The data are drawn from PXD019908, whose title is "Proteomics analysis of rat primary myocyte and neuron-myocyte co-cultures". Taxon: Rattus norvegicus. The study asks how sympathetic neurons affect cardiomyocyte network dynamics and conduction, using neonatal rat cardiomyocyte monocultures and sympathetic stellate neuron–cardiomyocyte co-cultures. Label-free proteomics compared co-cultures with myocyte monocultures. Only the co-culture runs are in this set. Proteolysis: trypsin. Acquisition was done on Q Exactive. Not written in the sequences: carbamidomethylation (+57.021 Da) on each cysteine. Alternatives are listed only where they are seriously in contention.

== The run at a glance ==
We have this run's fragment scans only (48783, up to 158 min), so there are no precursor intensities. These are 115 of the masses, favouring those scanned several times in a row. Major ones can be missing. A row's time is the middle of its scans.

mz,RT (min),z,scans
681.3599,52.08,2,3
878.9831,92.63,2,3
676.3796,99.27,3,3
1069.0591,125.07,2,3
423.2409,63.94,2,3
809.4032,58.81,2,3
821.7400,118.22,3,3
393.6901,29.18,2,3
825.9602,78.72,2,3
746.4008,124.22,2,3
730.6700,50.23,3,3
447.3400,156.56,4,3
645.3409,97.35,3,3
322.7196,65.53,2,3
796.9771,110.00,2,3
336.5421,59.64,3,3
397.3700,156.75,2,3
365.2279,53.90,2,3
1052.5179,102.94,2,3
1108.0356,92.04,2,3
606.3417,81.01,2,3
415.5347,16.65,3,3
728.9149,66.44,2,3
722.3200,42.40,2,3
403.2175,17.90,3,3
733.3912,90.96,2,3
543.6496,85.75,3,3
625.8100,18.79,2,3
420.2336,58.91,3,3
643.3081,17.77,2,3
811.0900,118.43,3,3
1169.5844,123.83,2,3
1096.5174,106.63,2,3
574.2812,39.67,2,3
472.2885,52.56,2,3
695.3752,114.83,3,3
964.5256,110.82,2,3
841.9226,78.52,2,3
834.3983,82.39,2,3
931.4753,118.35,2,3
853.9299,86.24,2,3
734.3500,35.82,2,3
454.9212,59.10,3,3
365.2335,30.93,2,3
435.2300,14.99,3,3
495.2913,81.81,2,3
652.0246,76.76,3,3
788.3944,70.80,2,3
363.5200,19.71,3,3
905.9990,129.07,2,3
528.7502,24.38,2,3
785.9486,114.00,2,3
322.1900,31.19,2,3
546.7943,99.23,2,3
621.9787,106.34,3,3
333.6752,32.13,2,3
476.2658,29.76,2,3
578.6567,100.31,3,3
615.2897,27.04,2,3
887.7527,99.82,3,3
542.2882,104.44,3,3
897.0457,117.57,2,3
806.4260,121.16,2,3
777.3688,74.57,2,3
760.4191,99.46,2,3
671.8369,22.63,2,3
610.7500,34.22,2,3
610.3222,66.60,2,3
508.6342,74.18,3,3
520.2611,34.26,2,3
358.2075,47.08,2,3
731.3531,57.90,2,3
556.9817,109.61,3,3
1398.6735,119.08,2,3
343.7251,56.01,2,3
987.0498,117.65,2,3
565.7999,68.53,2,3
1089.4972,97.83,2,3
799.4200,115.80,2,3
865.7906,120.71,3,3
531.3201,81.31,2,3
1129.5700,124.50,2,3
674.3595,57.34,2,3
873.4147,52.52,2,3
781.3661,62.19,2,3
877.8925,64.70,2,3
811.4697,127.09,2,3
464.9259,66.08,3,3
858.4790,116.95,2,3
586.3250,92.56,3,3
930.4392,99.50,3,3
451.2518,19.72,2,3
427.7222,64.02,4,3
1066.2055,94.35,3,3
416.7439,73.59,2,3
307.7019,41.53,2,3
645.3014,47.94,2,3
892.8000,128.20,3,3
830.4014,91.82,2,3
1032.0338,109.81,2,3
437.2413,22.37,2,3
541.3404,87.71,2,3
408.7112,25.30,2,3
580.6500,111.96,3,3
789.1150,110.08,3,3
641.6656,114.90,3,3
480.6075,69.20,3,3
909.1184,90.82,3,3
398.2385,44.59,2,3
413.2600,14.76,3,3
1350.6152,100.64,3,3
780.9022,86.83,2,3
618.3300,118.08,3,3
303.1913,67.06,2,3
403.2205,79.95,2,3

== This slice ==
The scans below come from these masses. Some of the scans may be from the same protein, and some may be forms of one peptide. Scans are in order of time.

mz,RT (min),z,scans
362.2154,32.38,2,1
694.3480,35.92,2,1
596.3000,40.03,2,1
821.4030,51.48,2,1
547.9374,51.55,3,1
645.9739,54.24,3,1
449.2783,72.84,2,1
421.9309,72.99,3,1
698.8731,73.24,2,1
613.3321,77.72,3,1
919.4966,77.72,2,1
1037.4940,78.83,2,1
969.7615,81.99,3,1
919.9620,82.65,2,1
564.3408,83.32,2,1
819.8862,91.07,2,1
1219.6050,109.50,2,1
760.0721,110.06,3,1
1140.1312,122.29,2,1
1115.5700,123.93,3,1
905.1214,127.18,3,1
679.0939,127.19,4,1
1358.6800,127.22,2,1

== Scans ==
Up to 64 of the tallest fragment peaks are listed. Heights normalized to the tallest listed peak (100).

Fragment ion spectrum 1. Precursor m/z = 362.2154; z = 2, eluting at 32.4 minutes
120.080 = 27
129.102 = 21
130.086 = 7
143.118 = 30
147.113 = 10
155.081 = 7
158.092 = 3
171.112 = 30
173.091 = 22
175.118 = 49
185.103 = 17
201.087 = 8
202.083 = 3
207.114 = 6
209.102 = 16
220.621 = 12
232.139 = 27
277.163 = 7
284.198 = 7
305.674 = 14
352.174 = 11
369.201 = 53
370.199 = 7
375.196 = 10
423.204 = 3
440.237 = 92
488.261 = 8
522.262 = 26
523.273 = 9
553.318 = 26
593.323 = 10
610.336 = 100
Ions assigned: 175.12 y1, 232.14 y2, 369.20 y3, 440.24 y4, 220.62 y4(2+), 553.32 y5, 277.16 y5(2+), 610.34 y6, 305.67 y6(2+), 171.11 b2, 284.20 b3, 158.09 y1-17, 352.17 y3-17, 423.20 y4-17, 143.12 a2, 209.10 internal AH
Suggested sequence: LGLAHGR (99%)

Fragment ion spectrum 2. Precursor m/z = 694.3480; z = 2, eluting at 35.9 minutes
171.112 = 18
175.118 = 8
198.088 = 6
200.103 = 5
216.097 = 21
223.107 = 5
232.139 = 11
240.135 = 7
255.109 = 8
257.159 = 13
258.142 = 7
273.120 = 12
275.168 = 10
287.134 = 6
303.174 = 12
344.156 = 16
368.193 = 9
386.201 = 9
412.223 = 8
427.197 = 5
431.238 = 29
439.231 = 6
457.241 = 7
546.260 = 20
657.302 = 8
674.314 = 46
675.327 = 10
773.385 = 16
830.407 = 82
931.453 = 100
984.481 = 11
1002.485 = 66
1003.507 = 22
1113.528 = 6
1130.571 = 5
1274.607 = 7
Ions assigned: 175.12 y1, 232.14 y2, 303.17 y3, 431.24 y4, 546.26 y5, 674.31 y6, 773.39 y7, 830.41 y8, 931.45 y9, 1002.49 y10, 1274.61 y13, 171.11 b2, 258.14 b3, 386.20 b4, 457.24 b5, 657.30 y6-17, 984.48 y10-18, 1113.53 y11-17, 240.14 b3-18, 368.19 b4-18, 439.23 b5-18, 198.09 internal SQ-18, 200.10 internal QA, 216.10 internal SQ, 255.11 internal GSQ-18, 273.12 internal GSQ, 287.13 internal SQA, 344.16 internal GSQA
Suggested sequence: LGSQATGVQDQAGR (99%)

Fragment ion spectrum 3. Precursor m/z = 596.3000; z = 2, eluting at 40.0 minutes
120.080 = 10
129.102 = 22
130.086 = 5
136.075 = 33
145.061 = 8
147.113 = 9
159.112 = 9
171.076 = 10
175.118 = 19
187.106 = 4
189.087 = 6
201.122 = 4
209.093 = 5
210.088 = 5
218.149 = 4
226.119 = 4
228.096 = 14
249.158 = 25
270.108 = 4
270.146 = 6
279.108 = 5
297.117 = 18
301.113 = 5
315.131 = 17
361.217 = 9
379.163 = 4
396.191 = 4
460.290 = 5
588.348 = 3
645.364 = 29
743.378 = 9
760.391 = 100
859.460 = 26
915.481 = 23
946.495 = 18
Ions assigned: 175.12 y1, 361.22 y3, 460.29 y4, 588.35 y5, 645.36 y6, 760.39 y7, 859.46 y8, 946.50 y9, 145.06 b2, 743.38 y7-17, 228.10 b3-18, 315.13 b4-18, 159.11 internal SV-28, 171.08 internal ST-18, 187.11 internal SV, 189.09 internal ST, 301.11 internal N[Deamidated]GQ
Suggested sequence: GSTSVN[Deamidated]GQVSVR (99%)

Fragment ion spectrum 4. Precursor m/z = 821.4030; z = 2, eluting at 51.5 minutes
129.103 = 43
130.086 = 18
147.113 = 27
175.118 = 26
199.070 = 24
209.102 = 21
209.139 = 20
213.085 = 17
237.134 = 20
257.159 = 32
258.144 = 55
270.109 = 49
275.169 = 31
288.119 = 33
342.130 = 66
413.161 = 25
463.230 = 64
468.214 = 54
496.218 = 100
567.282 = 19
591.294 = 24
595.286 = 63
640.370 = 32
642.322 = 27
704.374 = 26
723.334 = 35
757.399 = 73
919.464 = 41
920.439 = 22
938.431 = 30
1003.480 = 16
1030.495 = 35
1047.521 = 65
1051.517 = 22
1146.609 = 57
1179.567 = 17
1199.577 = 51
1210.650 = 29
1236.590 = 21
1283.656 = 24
Ions assigned: 147.11 y1, 275.17 y2, 463.23 y4, 591.29 y5, 704.37 y6, 919.46 y8, 1047.52 y9, 1146.61 y10, 1283.66 y11, 642.32 y11(2+), 288.12 b3, 496.22 b5, 595.29 b6, 723.33 b7, 938.43 b9, 1051.52 b10, 1179.57 b11, 1236.59 b12, 129.10 y1-18, 130.09 y1-17, 257.16 y2-18, 258.14 y2-17, 1030.50 y9-17, 199.07 b2-18, 270.11 b3-18, 920.44 b9-18, 209.10 internal AH, 209.14 internal HV-28, 237.13 internal HV
Suggested sequence: DTAAHVQSQLQGMQK (99%)

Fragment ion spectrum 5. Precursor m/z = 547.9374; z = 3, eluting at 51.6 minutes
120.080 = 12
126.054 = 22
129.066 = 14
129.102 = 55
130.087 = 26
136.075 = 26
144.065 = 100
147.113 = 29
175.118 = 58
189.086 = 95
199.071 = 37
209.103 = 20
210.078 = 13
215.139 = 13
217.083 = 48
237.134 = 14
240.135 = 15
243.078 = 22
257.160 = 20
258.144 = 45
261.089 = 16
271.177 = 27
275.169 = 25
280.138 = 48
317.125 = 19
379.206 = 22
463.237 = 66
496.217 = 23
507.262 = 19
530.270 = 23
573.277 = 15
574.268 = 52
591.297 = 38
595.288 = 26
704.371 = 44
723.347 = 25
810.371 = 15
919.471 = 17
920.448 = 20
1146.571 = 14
The same neutral mass as scan 4, in a different charge state and at about the same time. Recurring here: that scan's b6, b7, y1, y2, y4, y5, y6 and y8.
Ions assigned: 147.11 y1, 275.17 y2, 463.24 y4, 591.30 y5, 704.37 y6, 919.47 y8, 217.08 b2, 496.22 b5, 595.29 b6, 723.35 b7, 810.37 b8, 129.10 y1-18, 130.09 y1-17, 257.16 y2-18, 258.14 y2-17, 574.27 y5-17, 199.07 b2-18, 189.09 a2, 209.10 internal AH, 237.13 internal HV
Suggested sequence: DTAAHVQSQLQGMQK (99%)

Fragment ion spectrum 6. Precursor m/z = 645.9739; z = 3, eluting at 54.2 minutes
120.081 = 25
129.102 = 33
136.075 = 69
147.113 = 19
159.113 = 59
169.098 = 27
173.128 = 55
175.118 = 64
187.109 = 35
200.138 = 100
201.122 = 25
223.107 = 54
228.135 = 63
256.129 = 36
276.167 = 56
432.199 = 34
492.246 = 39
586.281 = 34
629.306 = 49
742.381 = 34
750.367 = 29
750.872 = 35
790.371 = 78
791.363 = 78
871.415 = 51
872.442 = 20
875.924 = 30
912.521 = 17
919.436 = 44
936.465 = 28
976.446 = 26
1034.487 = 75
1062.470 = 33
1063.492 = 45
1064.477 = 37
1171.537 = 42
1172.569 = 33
Ions assigned: 175.12 y1, 276.17 y2, 492.25 y4, 629.31 y5, 742.38 y6, 871.42 y7, 1034.49 y8, 1171.54 y9, 586.28 y9(2+), 750.37 y13(2+), 187.11 b2, 169.10 b2-18, 256.13 b3-18, 159.11 a2, 136.08 immonium Y, 750.87 y13(2+) isotope
Suggested sequence: VSSYGGTLHYELHSETR (99%)

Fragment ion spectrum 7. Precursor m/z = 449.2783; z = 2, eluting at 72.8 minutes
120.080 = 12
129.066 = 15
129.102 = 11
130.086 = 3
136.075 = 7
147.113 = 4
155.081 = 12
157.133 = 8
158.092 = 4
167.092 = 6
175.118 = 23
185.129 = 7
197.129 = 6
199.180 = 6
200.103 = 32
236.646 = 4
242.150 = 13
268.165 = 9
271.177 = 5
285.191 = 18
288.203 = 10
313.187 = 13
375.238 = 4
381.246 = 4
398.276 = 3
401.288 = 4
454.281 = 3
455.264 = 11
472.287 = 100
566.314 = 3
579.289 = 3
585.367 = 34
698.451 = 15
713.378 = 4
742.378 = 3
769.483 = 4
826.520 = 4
Ions assigned: 175.12 y1, 288.20 y2, 375.24 y3, 472.29 y4, 236.65 y4(2+), 585.37 y5, 698.45 y6, 769.48 y7, 826.52 y8, 129.07 b2, 200.10 b3, 313.19 b4, 158.09 y1-17, 271.18 y2-17, 454.28 y4-18, 455.26 y4-17, 285.19 a4, 157.13 internal AL-28, 185.13 internal AL, 242.15 internal GAL
Suggested sequence: AGALLPSIR (99%)

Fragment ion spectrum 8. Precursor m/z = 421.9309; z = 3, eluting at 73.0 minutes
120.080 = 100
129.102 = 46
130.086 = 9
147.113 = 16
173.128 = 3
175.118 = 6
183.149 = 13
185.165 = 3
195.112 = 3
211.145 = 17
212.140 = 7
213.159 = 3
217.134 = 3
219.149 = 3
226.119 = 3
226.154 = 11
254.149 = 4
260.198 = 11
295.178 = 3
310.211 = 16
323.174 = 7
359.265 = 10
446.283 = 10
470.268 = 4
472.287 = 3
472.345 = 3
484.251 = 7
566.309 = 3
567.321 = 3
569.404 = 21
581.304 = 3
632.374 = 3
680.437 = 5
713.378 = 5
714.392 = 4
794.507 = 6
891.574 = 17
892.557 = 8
Ions assigned: 147.11 y1, 260.20 y2, 359.27 y3, 472.35 y4, 569.40 y5, 794.51 y7, 891.57 y8, 446.28 y8(2+), 470.27 b4, 567.32 b5, 129.10 y1-18, 130.09 y1-17, 680.44 y6-17, 217.13 a2, 183.15 internal PI-28, 185.17 internal IV-28, 195.11 internal PP, 211.15 internal PI, 213.16 internal IV, 226.12 internal PQ, 226.15 internal PK, 310.21 internal PIV, 632.37 internal PPQPIV, 120.08 immonium F
Suggested sequence: FPKPPQPIVLK (99%)

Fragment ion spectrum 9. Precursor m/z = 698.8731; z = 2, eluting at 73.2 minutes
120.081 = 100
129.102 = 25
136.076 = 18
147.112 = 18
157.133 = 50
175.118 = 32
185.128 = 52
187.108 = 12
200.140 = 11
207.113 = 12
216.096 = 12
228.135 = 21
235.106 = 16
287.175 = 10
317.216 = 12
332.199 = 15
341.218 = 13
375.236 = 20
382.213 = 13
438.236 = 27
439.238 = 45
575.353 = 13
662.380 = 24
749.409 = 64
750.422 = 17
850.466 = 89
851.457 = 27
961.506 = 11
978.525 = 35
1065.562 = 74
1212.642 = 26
Ions assigned: 175.12 y1, 375.24 y3, 575.35 y5, 662.38 y6, 749.41 y7, 850.47 y8, 978.53 y9, 1065.56 y10, 1212.64 y11, 185.13 b2, 332.20 b3, 961.51 y9-17, 157.13 a2, 187.11 internal VS, 207.11 internal FS-28, 216.10 internal SQ, 235.11 internal FS, 120.08 immonium F
Suggested sequence: ALFSQTSSTVSLR (99%)

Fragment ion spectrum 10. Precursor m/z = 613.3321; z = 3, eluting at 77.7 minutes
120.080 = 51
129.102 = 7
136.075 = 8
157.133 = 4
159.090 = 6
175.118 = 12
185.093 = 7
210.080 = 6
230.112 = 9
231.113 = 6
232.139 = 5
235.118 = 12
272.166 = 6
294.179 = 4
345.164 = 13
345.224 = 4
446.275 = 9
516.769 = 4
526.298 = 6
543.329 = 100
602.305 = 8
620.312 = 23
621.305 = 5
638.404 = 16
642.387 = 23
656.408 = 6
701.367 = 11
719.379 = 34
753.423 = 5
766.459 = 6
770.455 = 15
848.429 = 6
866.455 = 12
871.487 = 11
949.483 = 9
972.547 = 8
Ions assigned: 175.12 y1, 232.14 y2, 345.22 y3, 446.28 y4, 543.33 y5, 272.17 y5(2+), 642.39 y6, 770.46 y7, 871.49 y8, 972.55 y9, 235.12 b2, 620.31 b6, 719.38 b7, 866.46 b8, 526.30 y5-17, 753.42 y7-17, 345.16 b3-18, 602.31 b6-18, 701.37 b7-18, 848.43 b8-18, 949.48 b9-18, 230.11 internal TQ, 120.08 immonium F
Suggested sequence: HPQGTVVFTTQVPTLGR (99%)

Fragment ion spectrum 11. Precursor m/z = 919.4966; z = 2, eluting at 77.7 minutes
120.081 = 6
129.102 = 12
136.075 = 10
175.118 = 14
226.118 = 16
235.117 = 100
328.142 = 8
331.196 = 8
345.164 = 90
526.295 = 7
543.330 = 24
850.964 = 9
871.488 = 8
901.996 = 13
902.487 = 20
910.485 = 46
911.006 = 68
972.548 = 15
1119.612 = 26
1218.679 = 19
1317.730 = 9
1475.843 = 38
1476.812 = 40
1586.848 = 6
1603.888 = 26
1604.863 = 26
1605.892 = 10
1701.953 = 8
The same neutral mass as scan 10, at another charge and at about the same time. The peaks in common include scan 10's b2, y1, y5, y8 and y9.
Ions assigned: 175.12 y1, 543.33 y5, 871.49 y8, 972.55 y9, 1119.61 y10, 1218.68 y11, 1317.73 y12, 1475.84 y14, 1603.89 y15, 850.96 y16(2+), 235.12 b2, 526.30 y5-17, 1586.85 y15-17, 345.16 b3-18, 910.49 precursor-18(2+), 226.12 internal PQ, 120.08 immonium F
Suggested sequence: HPQGTVVFTTQVPTLGR (99%)

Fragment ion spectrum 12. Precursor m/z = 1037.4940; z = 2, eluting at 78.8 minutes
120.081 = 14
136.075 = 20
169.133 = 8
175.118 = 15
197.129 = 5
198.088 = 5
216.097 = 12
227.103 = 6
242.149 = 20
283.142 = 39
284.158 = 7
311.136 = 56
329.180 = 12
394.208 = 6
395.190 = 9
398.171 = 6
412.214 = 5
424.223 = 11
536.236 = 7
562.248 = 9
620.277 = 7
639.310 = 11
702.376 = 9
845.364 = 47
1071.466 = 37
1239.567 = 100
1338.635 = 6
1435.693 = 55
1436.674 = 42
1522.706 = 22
Ions assigned: 175.12 y1, 562.25 y5, 845.36 y8, 1071.47 y10, 536.24 y10(2+), 1239.57 y12, 620.28 y12(2+), 1338.64 y13, 1435.69 y14, 1522.71 y15, 311.14 b2, 424.22 b3, 639.31 b5, 283.14 a2, 169.13 internal PV-28, 197.13 internal PV, 198.09 internal QS-18, 216.10 internal QS, 227.10 internal PE, 242.15 internal IQ, 284.16 internal SPV, 329.18 internal IQS, 395.19 internal PAPE, 412.21 internal QSPV, 120.08 immonium F, 136.08 immonium Y
Suggested sequence: FYIQSPVPAPEPGENTGDR (99%)

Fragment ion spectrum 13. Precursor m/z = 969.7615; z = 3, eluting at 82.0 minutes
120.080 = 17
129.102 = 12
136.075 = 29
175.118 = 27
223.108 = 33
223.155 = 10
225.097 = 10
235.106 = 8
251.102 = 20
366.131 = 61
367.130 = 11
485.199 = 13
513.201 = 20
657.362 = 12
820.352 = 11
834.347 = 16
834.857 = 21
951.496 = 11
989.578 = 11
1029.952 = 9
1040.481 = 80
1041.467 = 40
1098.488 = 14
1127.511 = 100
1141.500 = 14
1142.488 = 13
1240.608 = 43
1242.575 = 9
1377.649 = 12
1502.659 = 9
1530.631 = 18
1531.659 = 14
Ions assigned: 175.12 y1, 1040.48 y9, 1127.51 y10, 1240.61 y11, 1377.65 y12, 1141.50 y20(2+), 251.10 b2, 366.13 b3, 513.20 b4, 1530.63 b13, 834.35 b14(2+), 223.11 a2, 485.20 a4, 225.10 internal SH, 120.08 immonium F, 136.08 immonium Y
Suggested sequence: SYDFISHCATQGYHISPSSSSLFCR (90%)

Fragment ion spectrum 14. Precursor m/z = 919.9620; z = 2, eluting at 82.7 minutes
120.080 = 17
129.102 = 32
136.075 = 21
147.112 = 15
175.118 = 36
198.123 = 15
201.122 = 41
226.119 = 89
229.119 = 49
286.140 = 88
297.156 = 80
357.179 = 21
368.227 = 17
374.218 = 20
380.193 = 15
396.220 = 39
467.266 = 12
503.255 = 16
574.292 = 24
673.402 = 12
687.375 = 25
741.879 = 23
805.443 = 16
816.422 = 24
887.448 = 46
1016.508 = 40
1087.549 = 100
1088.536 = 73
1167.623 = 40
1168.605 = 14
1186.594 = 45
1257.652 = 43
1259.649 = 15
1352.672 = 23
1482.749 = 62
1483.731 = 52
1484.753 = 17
Ions assigned: 175.12 y1, 374.22 y3, 503.26 y4, 574.29 y5, 687.38 y6, 816.42 y7, 887.45 y8, 1016.51 y9, 1087.55 y10, 1186.59 y11, 1257.65 y12, 1482.75 y14, 741.88 y14(2+), 229.12 b2, 286.14 b3, 357.18 b4, 1168.61 y11-18, 201.12 a2, 198.12 internal PQ-28, 226.12 internal PQ, 297.16 internal APQ, 396.22 internal PQAV
Suggested sequence: DLGAPQAVAEAELAEAQR (99%)

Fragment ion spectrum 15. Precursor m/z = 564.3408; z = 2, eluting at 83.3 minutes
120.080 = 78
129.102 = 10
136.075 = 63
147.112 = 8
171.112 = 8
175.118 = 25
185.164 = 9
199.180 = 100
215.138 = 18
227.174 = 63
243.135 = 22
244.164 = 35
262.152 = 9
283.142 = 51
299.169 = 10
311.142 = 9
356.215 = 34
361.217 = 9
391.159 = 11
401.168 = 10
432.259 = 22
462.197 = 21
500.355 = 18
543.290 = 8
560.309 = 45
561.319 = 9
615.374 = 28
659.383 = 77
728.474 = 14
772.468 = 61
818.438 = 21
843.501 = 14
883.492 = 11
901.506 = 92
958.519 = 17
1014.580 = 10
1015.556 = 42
Ions assigned: 175.12 y1, 262.15 y2, 361.22 y3, 432.26 y4, 560.31 y5, 659.38 y6, 772.47 y7, 901.51 y8, 1014.58 y9, 227.17 b2, 356.22 b3, 543.29 y5-17, 883.49 y8-18, 199.18 a2, 171.11 internal AV, 215.14 internal LE-28, 243.14 internal LE, 299.17 internal VQA
Suggested sequence: LLEIVQAVSR (99%)

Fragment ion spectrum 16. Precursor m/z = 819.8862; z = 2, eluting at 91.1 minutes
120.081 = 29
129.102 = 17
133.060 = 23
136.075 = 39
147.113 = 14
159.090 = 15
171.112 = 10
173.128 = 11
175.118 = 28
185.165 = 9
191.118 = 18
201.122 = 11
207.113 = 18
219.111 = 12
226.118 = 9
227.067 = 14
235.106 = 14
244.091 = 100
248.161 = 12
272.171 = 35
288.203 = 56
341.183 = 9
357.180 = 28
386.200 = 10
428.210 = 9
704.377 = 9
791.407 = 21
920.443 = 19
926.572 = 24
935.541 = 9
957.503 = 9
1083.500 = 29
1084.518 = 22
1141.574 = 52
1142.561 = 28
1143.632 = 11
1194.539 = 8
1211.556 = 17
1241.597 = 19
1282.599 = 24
Ions assigned: 175.12 y1, 288.20 y2, 704.38 y6, 791.41 y7, 920.44 y8, 1083.50 y9, 1211.56 y10, 1282.60 y11, 244.09 b2, 357.18 b3, 428.21 b4, 386.20 y3-17, 1194.54 y10-17, 227.07 b2-17, 171.11 internal GL, 136.08 immonium Y
Suggested sequence: DQLAQYESGLMDLR (90%)

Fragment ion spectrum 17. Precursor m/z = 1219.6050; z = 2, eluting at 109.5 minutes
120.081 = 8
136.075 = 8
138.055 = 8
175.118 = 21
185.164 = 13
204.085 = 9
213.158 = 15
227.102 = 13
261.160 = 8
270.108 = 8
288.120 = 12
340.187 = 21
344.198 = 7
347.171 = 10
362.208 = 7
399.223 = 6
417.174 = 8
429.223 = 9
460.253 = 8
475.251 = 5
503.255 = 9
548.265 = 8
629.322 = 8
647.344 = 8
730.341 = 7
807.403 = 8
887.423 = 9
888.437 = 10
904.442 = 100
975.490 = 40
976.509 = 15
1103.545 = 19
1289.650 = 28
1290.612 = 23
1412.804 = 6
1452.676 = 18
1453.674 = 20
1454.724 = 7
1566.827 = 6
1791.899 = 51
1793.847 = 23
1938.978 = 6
Ions assigned: 175.12 y1, 347.17 y3, 460.25 y4, 807.40 y7, 904.44 y8, 975.49 y9, 1103.55 y10, 1289.65 y11, 1452.68 y12, 1791.90 y15, 213.16 b2, 399.22 b4, 647.34 b6, 887.42 y8-17, 629.32 b6-18, 185.16 a2, 227.10 internal PE, 270.11 internal ADT-18, 288.12 internal ADT, 340.19 internal PEL, 120.08 immonium F, 136.08 immonium Y, 1453.67 y12 isotope
Suggested sequence: LVADTFPELYWQAPPSYLGDR (99%)

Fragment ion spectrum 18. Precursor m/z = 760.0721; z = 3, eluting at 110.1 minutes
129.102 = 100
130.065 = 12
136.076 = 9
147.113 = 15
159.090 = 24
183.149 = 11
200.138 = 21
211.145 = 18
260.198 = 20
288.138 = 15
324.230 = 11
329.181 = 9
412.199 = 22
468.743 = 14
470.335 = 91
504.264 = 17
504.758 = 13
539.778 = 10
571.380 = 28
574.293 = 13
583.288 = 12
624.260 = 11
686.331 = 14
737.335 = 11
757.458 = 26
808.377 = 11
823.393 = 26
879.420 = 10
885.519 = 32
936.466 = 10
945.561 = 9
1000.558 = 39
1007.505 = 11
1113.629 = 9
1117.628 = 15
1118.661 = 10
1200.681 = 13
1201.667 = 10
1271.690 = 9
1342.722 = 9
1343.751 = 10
Ions assigned: 147.11 y1, 260.20 y2, 470.34 y4, 571.38 y5, 757.46 y6, 885.52 y8, 1000.56 y9, 1113.63 y10, 1200.68 y11, 1271.69 y12, 1342.72 y13, 200.14 b2, 329.18 b3, 686.33 b6, 823.39 b7, 412.20 b7(2+), 936.47 b8, 468.74 b8(2+), 1007.51 b9, 504.26 b9(2+), 539.78 b10(2+), 583.29 b11(2+), 129.10 y1-18, 574.29 b11-18(2+), 183.15 internal PL-28, 211.15 internal PL, 324.23 internal PLL, 159.09 immonium W
Suggested sequence: AKEDLEHLAASLDGAWTPLLK (99%)

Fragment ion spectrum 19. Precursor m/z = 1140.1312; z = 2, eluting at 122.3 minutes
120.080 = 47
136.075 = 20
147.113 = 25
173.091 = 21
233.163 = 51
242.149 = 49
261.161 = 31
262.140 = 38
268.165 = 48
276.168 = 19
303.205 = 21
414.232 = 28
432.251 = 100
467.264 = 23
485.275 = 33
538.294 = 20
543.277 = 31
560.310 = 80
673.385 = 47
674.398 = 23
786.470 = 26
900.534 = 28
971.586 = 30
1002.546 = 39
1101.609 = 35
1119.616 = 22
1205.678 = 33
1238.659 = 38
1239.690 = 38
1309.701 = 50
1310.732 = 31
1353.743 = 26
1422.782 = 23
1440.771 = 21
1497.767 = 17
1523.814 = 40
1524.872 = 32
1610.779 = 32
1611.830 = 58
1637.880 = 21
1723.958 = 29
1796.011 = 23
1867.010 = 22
Ions assigned: 147.11 y1, 262.14 y2, 432.25 y4, 560.31 y5, 673.39 y6, 786.47 y7, 1002.55 y9, 1101.61 y10, 1238.66 y11, 1309.70 y12, 1422.78 y13, 1523.81 y14, 1723.96 y16, 173.09 b2, 414.23 b4, 485.28 b5, 543.28 y5-17, 268.17 b3-18, 467.26 b5-18, 538.29 b6-18, 242.15 internal LQ
Suggested sequence: ATLQAASLTLAHVSELLQGIDK (99%)

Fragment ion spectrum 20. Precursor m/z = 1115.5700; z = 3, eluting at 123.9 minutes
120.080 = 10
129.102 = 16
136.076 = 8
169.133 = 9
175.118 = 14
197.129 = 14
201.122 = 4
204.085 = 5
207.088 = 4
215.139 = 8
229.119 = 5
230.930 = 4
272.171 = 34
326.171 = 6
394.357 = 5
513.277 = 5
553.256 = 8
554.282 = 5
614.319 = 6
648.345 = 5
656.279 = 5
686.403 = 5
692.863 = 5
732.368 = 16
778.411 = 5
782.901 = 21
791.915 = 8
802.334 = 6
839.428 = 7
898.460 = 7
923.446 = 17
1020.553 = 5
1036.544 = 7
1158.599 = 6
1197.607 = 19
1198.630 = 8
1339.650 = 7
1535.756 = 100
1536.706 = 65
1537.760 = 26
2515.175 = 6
Ions assigned: 175.12 y1, 272.17 y2, 1535.76 y13, 215.14 b2, 614.32 b6, 1158.60 b10, 791.92 b14(2+), 197.13 b2-18, 732.37 b13-18(2+), 782.90 b14-18(2+), 839.43 b15-18(2+), 229.12 internal VE, 326.17 internal PVE, 120.08 immonium F
Suggested sequence: LTAEQAHFFLHSVTLIPVEEFSAEFVEPR with an M+1 precursor (90%)

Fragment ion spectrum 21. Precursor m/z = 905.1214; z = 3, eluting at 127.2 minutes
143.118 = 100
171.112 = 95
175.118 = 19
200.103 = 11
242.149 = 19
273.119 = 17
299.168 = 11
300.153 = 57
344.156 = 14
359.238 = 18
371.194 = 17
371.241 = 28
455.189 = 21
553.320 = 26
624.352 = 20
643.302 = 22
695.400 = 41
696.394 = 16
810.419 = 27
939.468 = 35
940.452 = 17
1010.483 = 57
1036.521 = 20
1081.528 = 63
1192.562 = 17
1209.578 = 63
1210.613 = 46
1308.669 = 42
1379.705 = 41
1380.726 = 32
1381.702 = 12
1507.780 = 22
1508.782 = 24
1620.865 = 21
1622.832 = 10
Ions assigned: 175.12 y1, 359.24 y3, 553.32 y5, 624.35 y6, 695.40 y7, 810.42 y8, 939.47 y9, 1010.48 y10, 1081.53 y11, 1209.58 y12, 1308.67 y13, 1379.71 y14, 1507.78 y15, 1620.87 y16, 171.11 b2, 300.15 b3, 371.19 b4, 643.30 b7, 1192.56 y12-17, 143.12 a2, 200.10 internal QA, 242.15 internal LQ, 273.12 internal ASN, 299.17 internal QAV, 344.16 internal ASNA, 1508.78 y15 isotope
Suggested sequence: AVEASNAYSSILQAVQAAEDAAGHALR (99%)

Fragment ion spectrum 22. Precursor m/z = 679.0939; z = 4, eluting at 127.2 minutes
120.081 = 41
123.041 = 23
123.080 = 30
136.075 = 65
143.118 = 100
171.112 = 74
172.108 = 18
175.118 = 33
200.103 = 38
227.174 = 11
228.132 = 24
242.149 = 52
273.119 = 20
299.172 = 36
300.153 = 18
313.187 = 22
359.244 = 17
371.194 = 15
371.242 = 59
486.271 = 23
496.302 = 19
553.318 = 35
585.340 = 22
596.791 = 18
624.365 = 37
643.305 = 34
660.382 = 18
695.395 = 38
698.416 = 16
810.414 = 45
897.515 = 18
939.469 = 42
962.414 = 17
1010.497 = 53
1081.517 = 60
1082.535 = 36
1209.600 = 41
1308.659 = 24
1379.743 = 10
Same neutral mass as scan 21, at another charge and at about the same time. The peaks in common include that scan's y6, y7, y8, y9, y10, y11, y12 and y13.
Ions assigned: 175.12 y1, 359.24 y3, 496.30 y4, 553.32 y5, 624.37 y6, 695.40 y7, 810.41 y8, 939.47 y9, 1010.50 y10, 1081.52 y11, 1209.60 y12, 1308.66 y13, 171.11 b2, 300.15 b3, 371.19 b4, 643.31 b7, 596.79 y12-17(2+), 962.41 b10-18, 143.12 a2, 172.11 internal QA-28, 200.10 internal QA, 227.17 internal IL, 228.13 internal VQ, 242.15 internal LQ, 273.12 internal ASN, 299.17 internal QAV, 313.19 internal LQA, 136.08 immonium Y
Suggested sequence: AVEASNAYSSILQAVQAAEDAAGHALR (99%)

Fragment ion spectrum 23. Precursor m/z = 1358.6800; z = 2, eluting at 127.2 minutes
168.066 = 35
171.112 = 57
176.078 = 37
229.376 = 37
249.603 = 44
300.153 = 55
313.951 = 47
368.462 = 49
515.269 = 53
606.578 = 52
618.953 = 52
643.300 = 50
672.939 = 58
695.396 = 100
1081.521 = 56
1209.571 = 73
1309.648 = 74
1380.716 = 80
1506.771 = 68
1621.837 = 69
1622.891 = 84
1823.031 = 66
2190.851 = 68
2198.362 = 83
Ions assigned: 695.40 y7, 1081.52 y11, 171.11 b2, 300.15 b3, 643.30 b7
Suggested sequence: AVEASNAYSSILQAVQAAEDAAGHALR with an M+3 precursor (45%); or AVEASNAYSSILQAVQ[Deamidated]AAEDAAGHALR with an M+2 precursor (5%); or AVEASNAYSSILQ[Deamidated]AVQAAEDAAGHALR with an M+2 precursor (5%); or another sequence or form (45%)
The 1 Da shift has two readings: isotope or deamidation.

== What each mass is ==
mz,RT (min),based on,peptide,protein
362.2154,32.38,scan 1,LGLAHGR,Lama5
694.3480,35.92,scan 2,LGSQATGVQDQAGR,Lama5
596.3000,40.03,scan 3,GSTSVN[Deamidated]GQVSVR,Lama5
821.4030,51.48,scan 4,DTAAHVQSQLQGMQK,Lama5
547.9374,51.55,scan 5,DTAAHVQSQLQGMQK,Lama5
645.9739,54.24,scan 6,VSSYGGTLHYELHSETR,Lama5
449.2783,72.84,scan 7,AGALLPSIR,Lama5
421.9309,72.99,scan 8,FPKPPQPIVLK,Lama5
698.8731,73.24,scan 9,ALFSQTSSTVSLR,Lama5
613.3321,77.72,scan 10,HPQGTVVFTTQVPTLGR,Lama5
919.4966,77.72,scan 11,HPQGTVVFTTQVPTLGR,Lama5
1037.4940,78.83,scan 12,FYIQSPVPAPEPGENTGDR,Lama5
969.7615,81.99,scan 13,SYDFISHCATQGYHISPSSSSLFCR,Lama5
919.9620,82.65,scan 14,DLGAPQAVAEAELAEAQR,Lama5
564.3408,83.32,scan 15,LLEIVQAVSR,Lama5
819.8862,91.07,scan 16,DQLAQYESGLMDLR,Lama5
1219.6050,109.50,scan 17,LVADTFPELYWQAPPSYLGDR,Lama5
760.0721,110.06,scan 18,AKEDLEHLAASLDGAWTPLLK,Lama5
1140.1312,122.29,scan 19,ATLQAASLTLAHVSELLQGIDK,Lama5
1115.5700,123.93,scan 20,LTAEQAHFFLHSVTLIPVEEFSAEFVEPR with an M+1 precursor,Lama5
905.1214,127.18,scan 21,AVEASNAYSSILQAVQAAEDAAGHALR,Lama5
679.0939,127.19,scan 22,AVEASNAYSSILQAVQAAEDAAGHALR,Lama5
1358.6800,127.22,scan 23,AVEASNAYSSILQAVQAAEDAAGHALR with an M+3 precursor (only a guess),"Lama5, if the peptide is right"

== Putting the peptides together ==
- Scans 1, 2, 3, 4, 5, 6, 7, 8, 9, 10, 11, 12, 13, 14, 15, 16, 17, 18, 19, 20, 21 and 22: 19 peptides of Laminin subunit alpha-5 (Lama5, F1MAN8). These scans cover residues 942-953, 1179-1207, 1229-1239, 1286-1302, 1401-1425, 1684-1721, 1797-1809, 2182-2190, 2251-2264, 2279-2288, 2328-2345, 2370-2383, 2426-2468, 2516-2542, 2581-2587, 2639-2653 and 2762-2780 of its 3713 residues. Scan 23 may belong here too.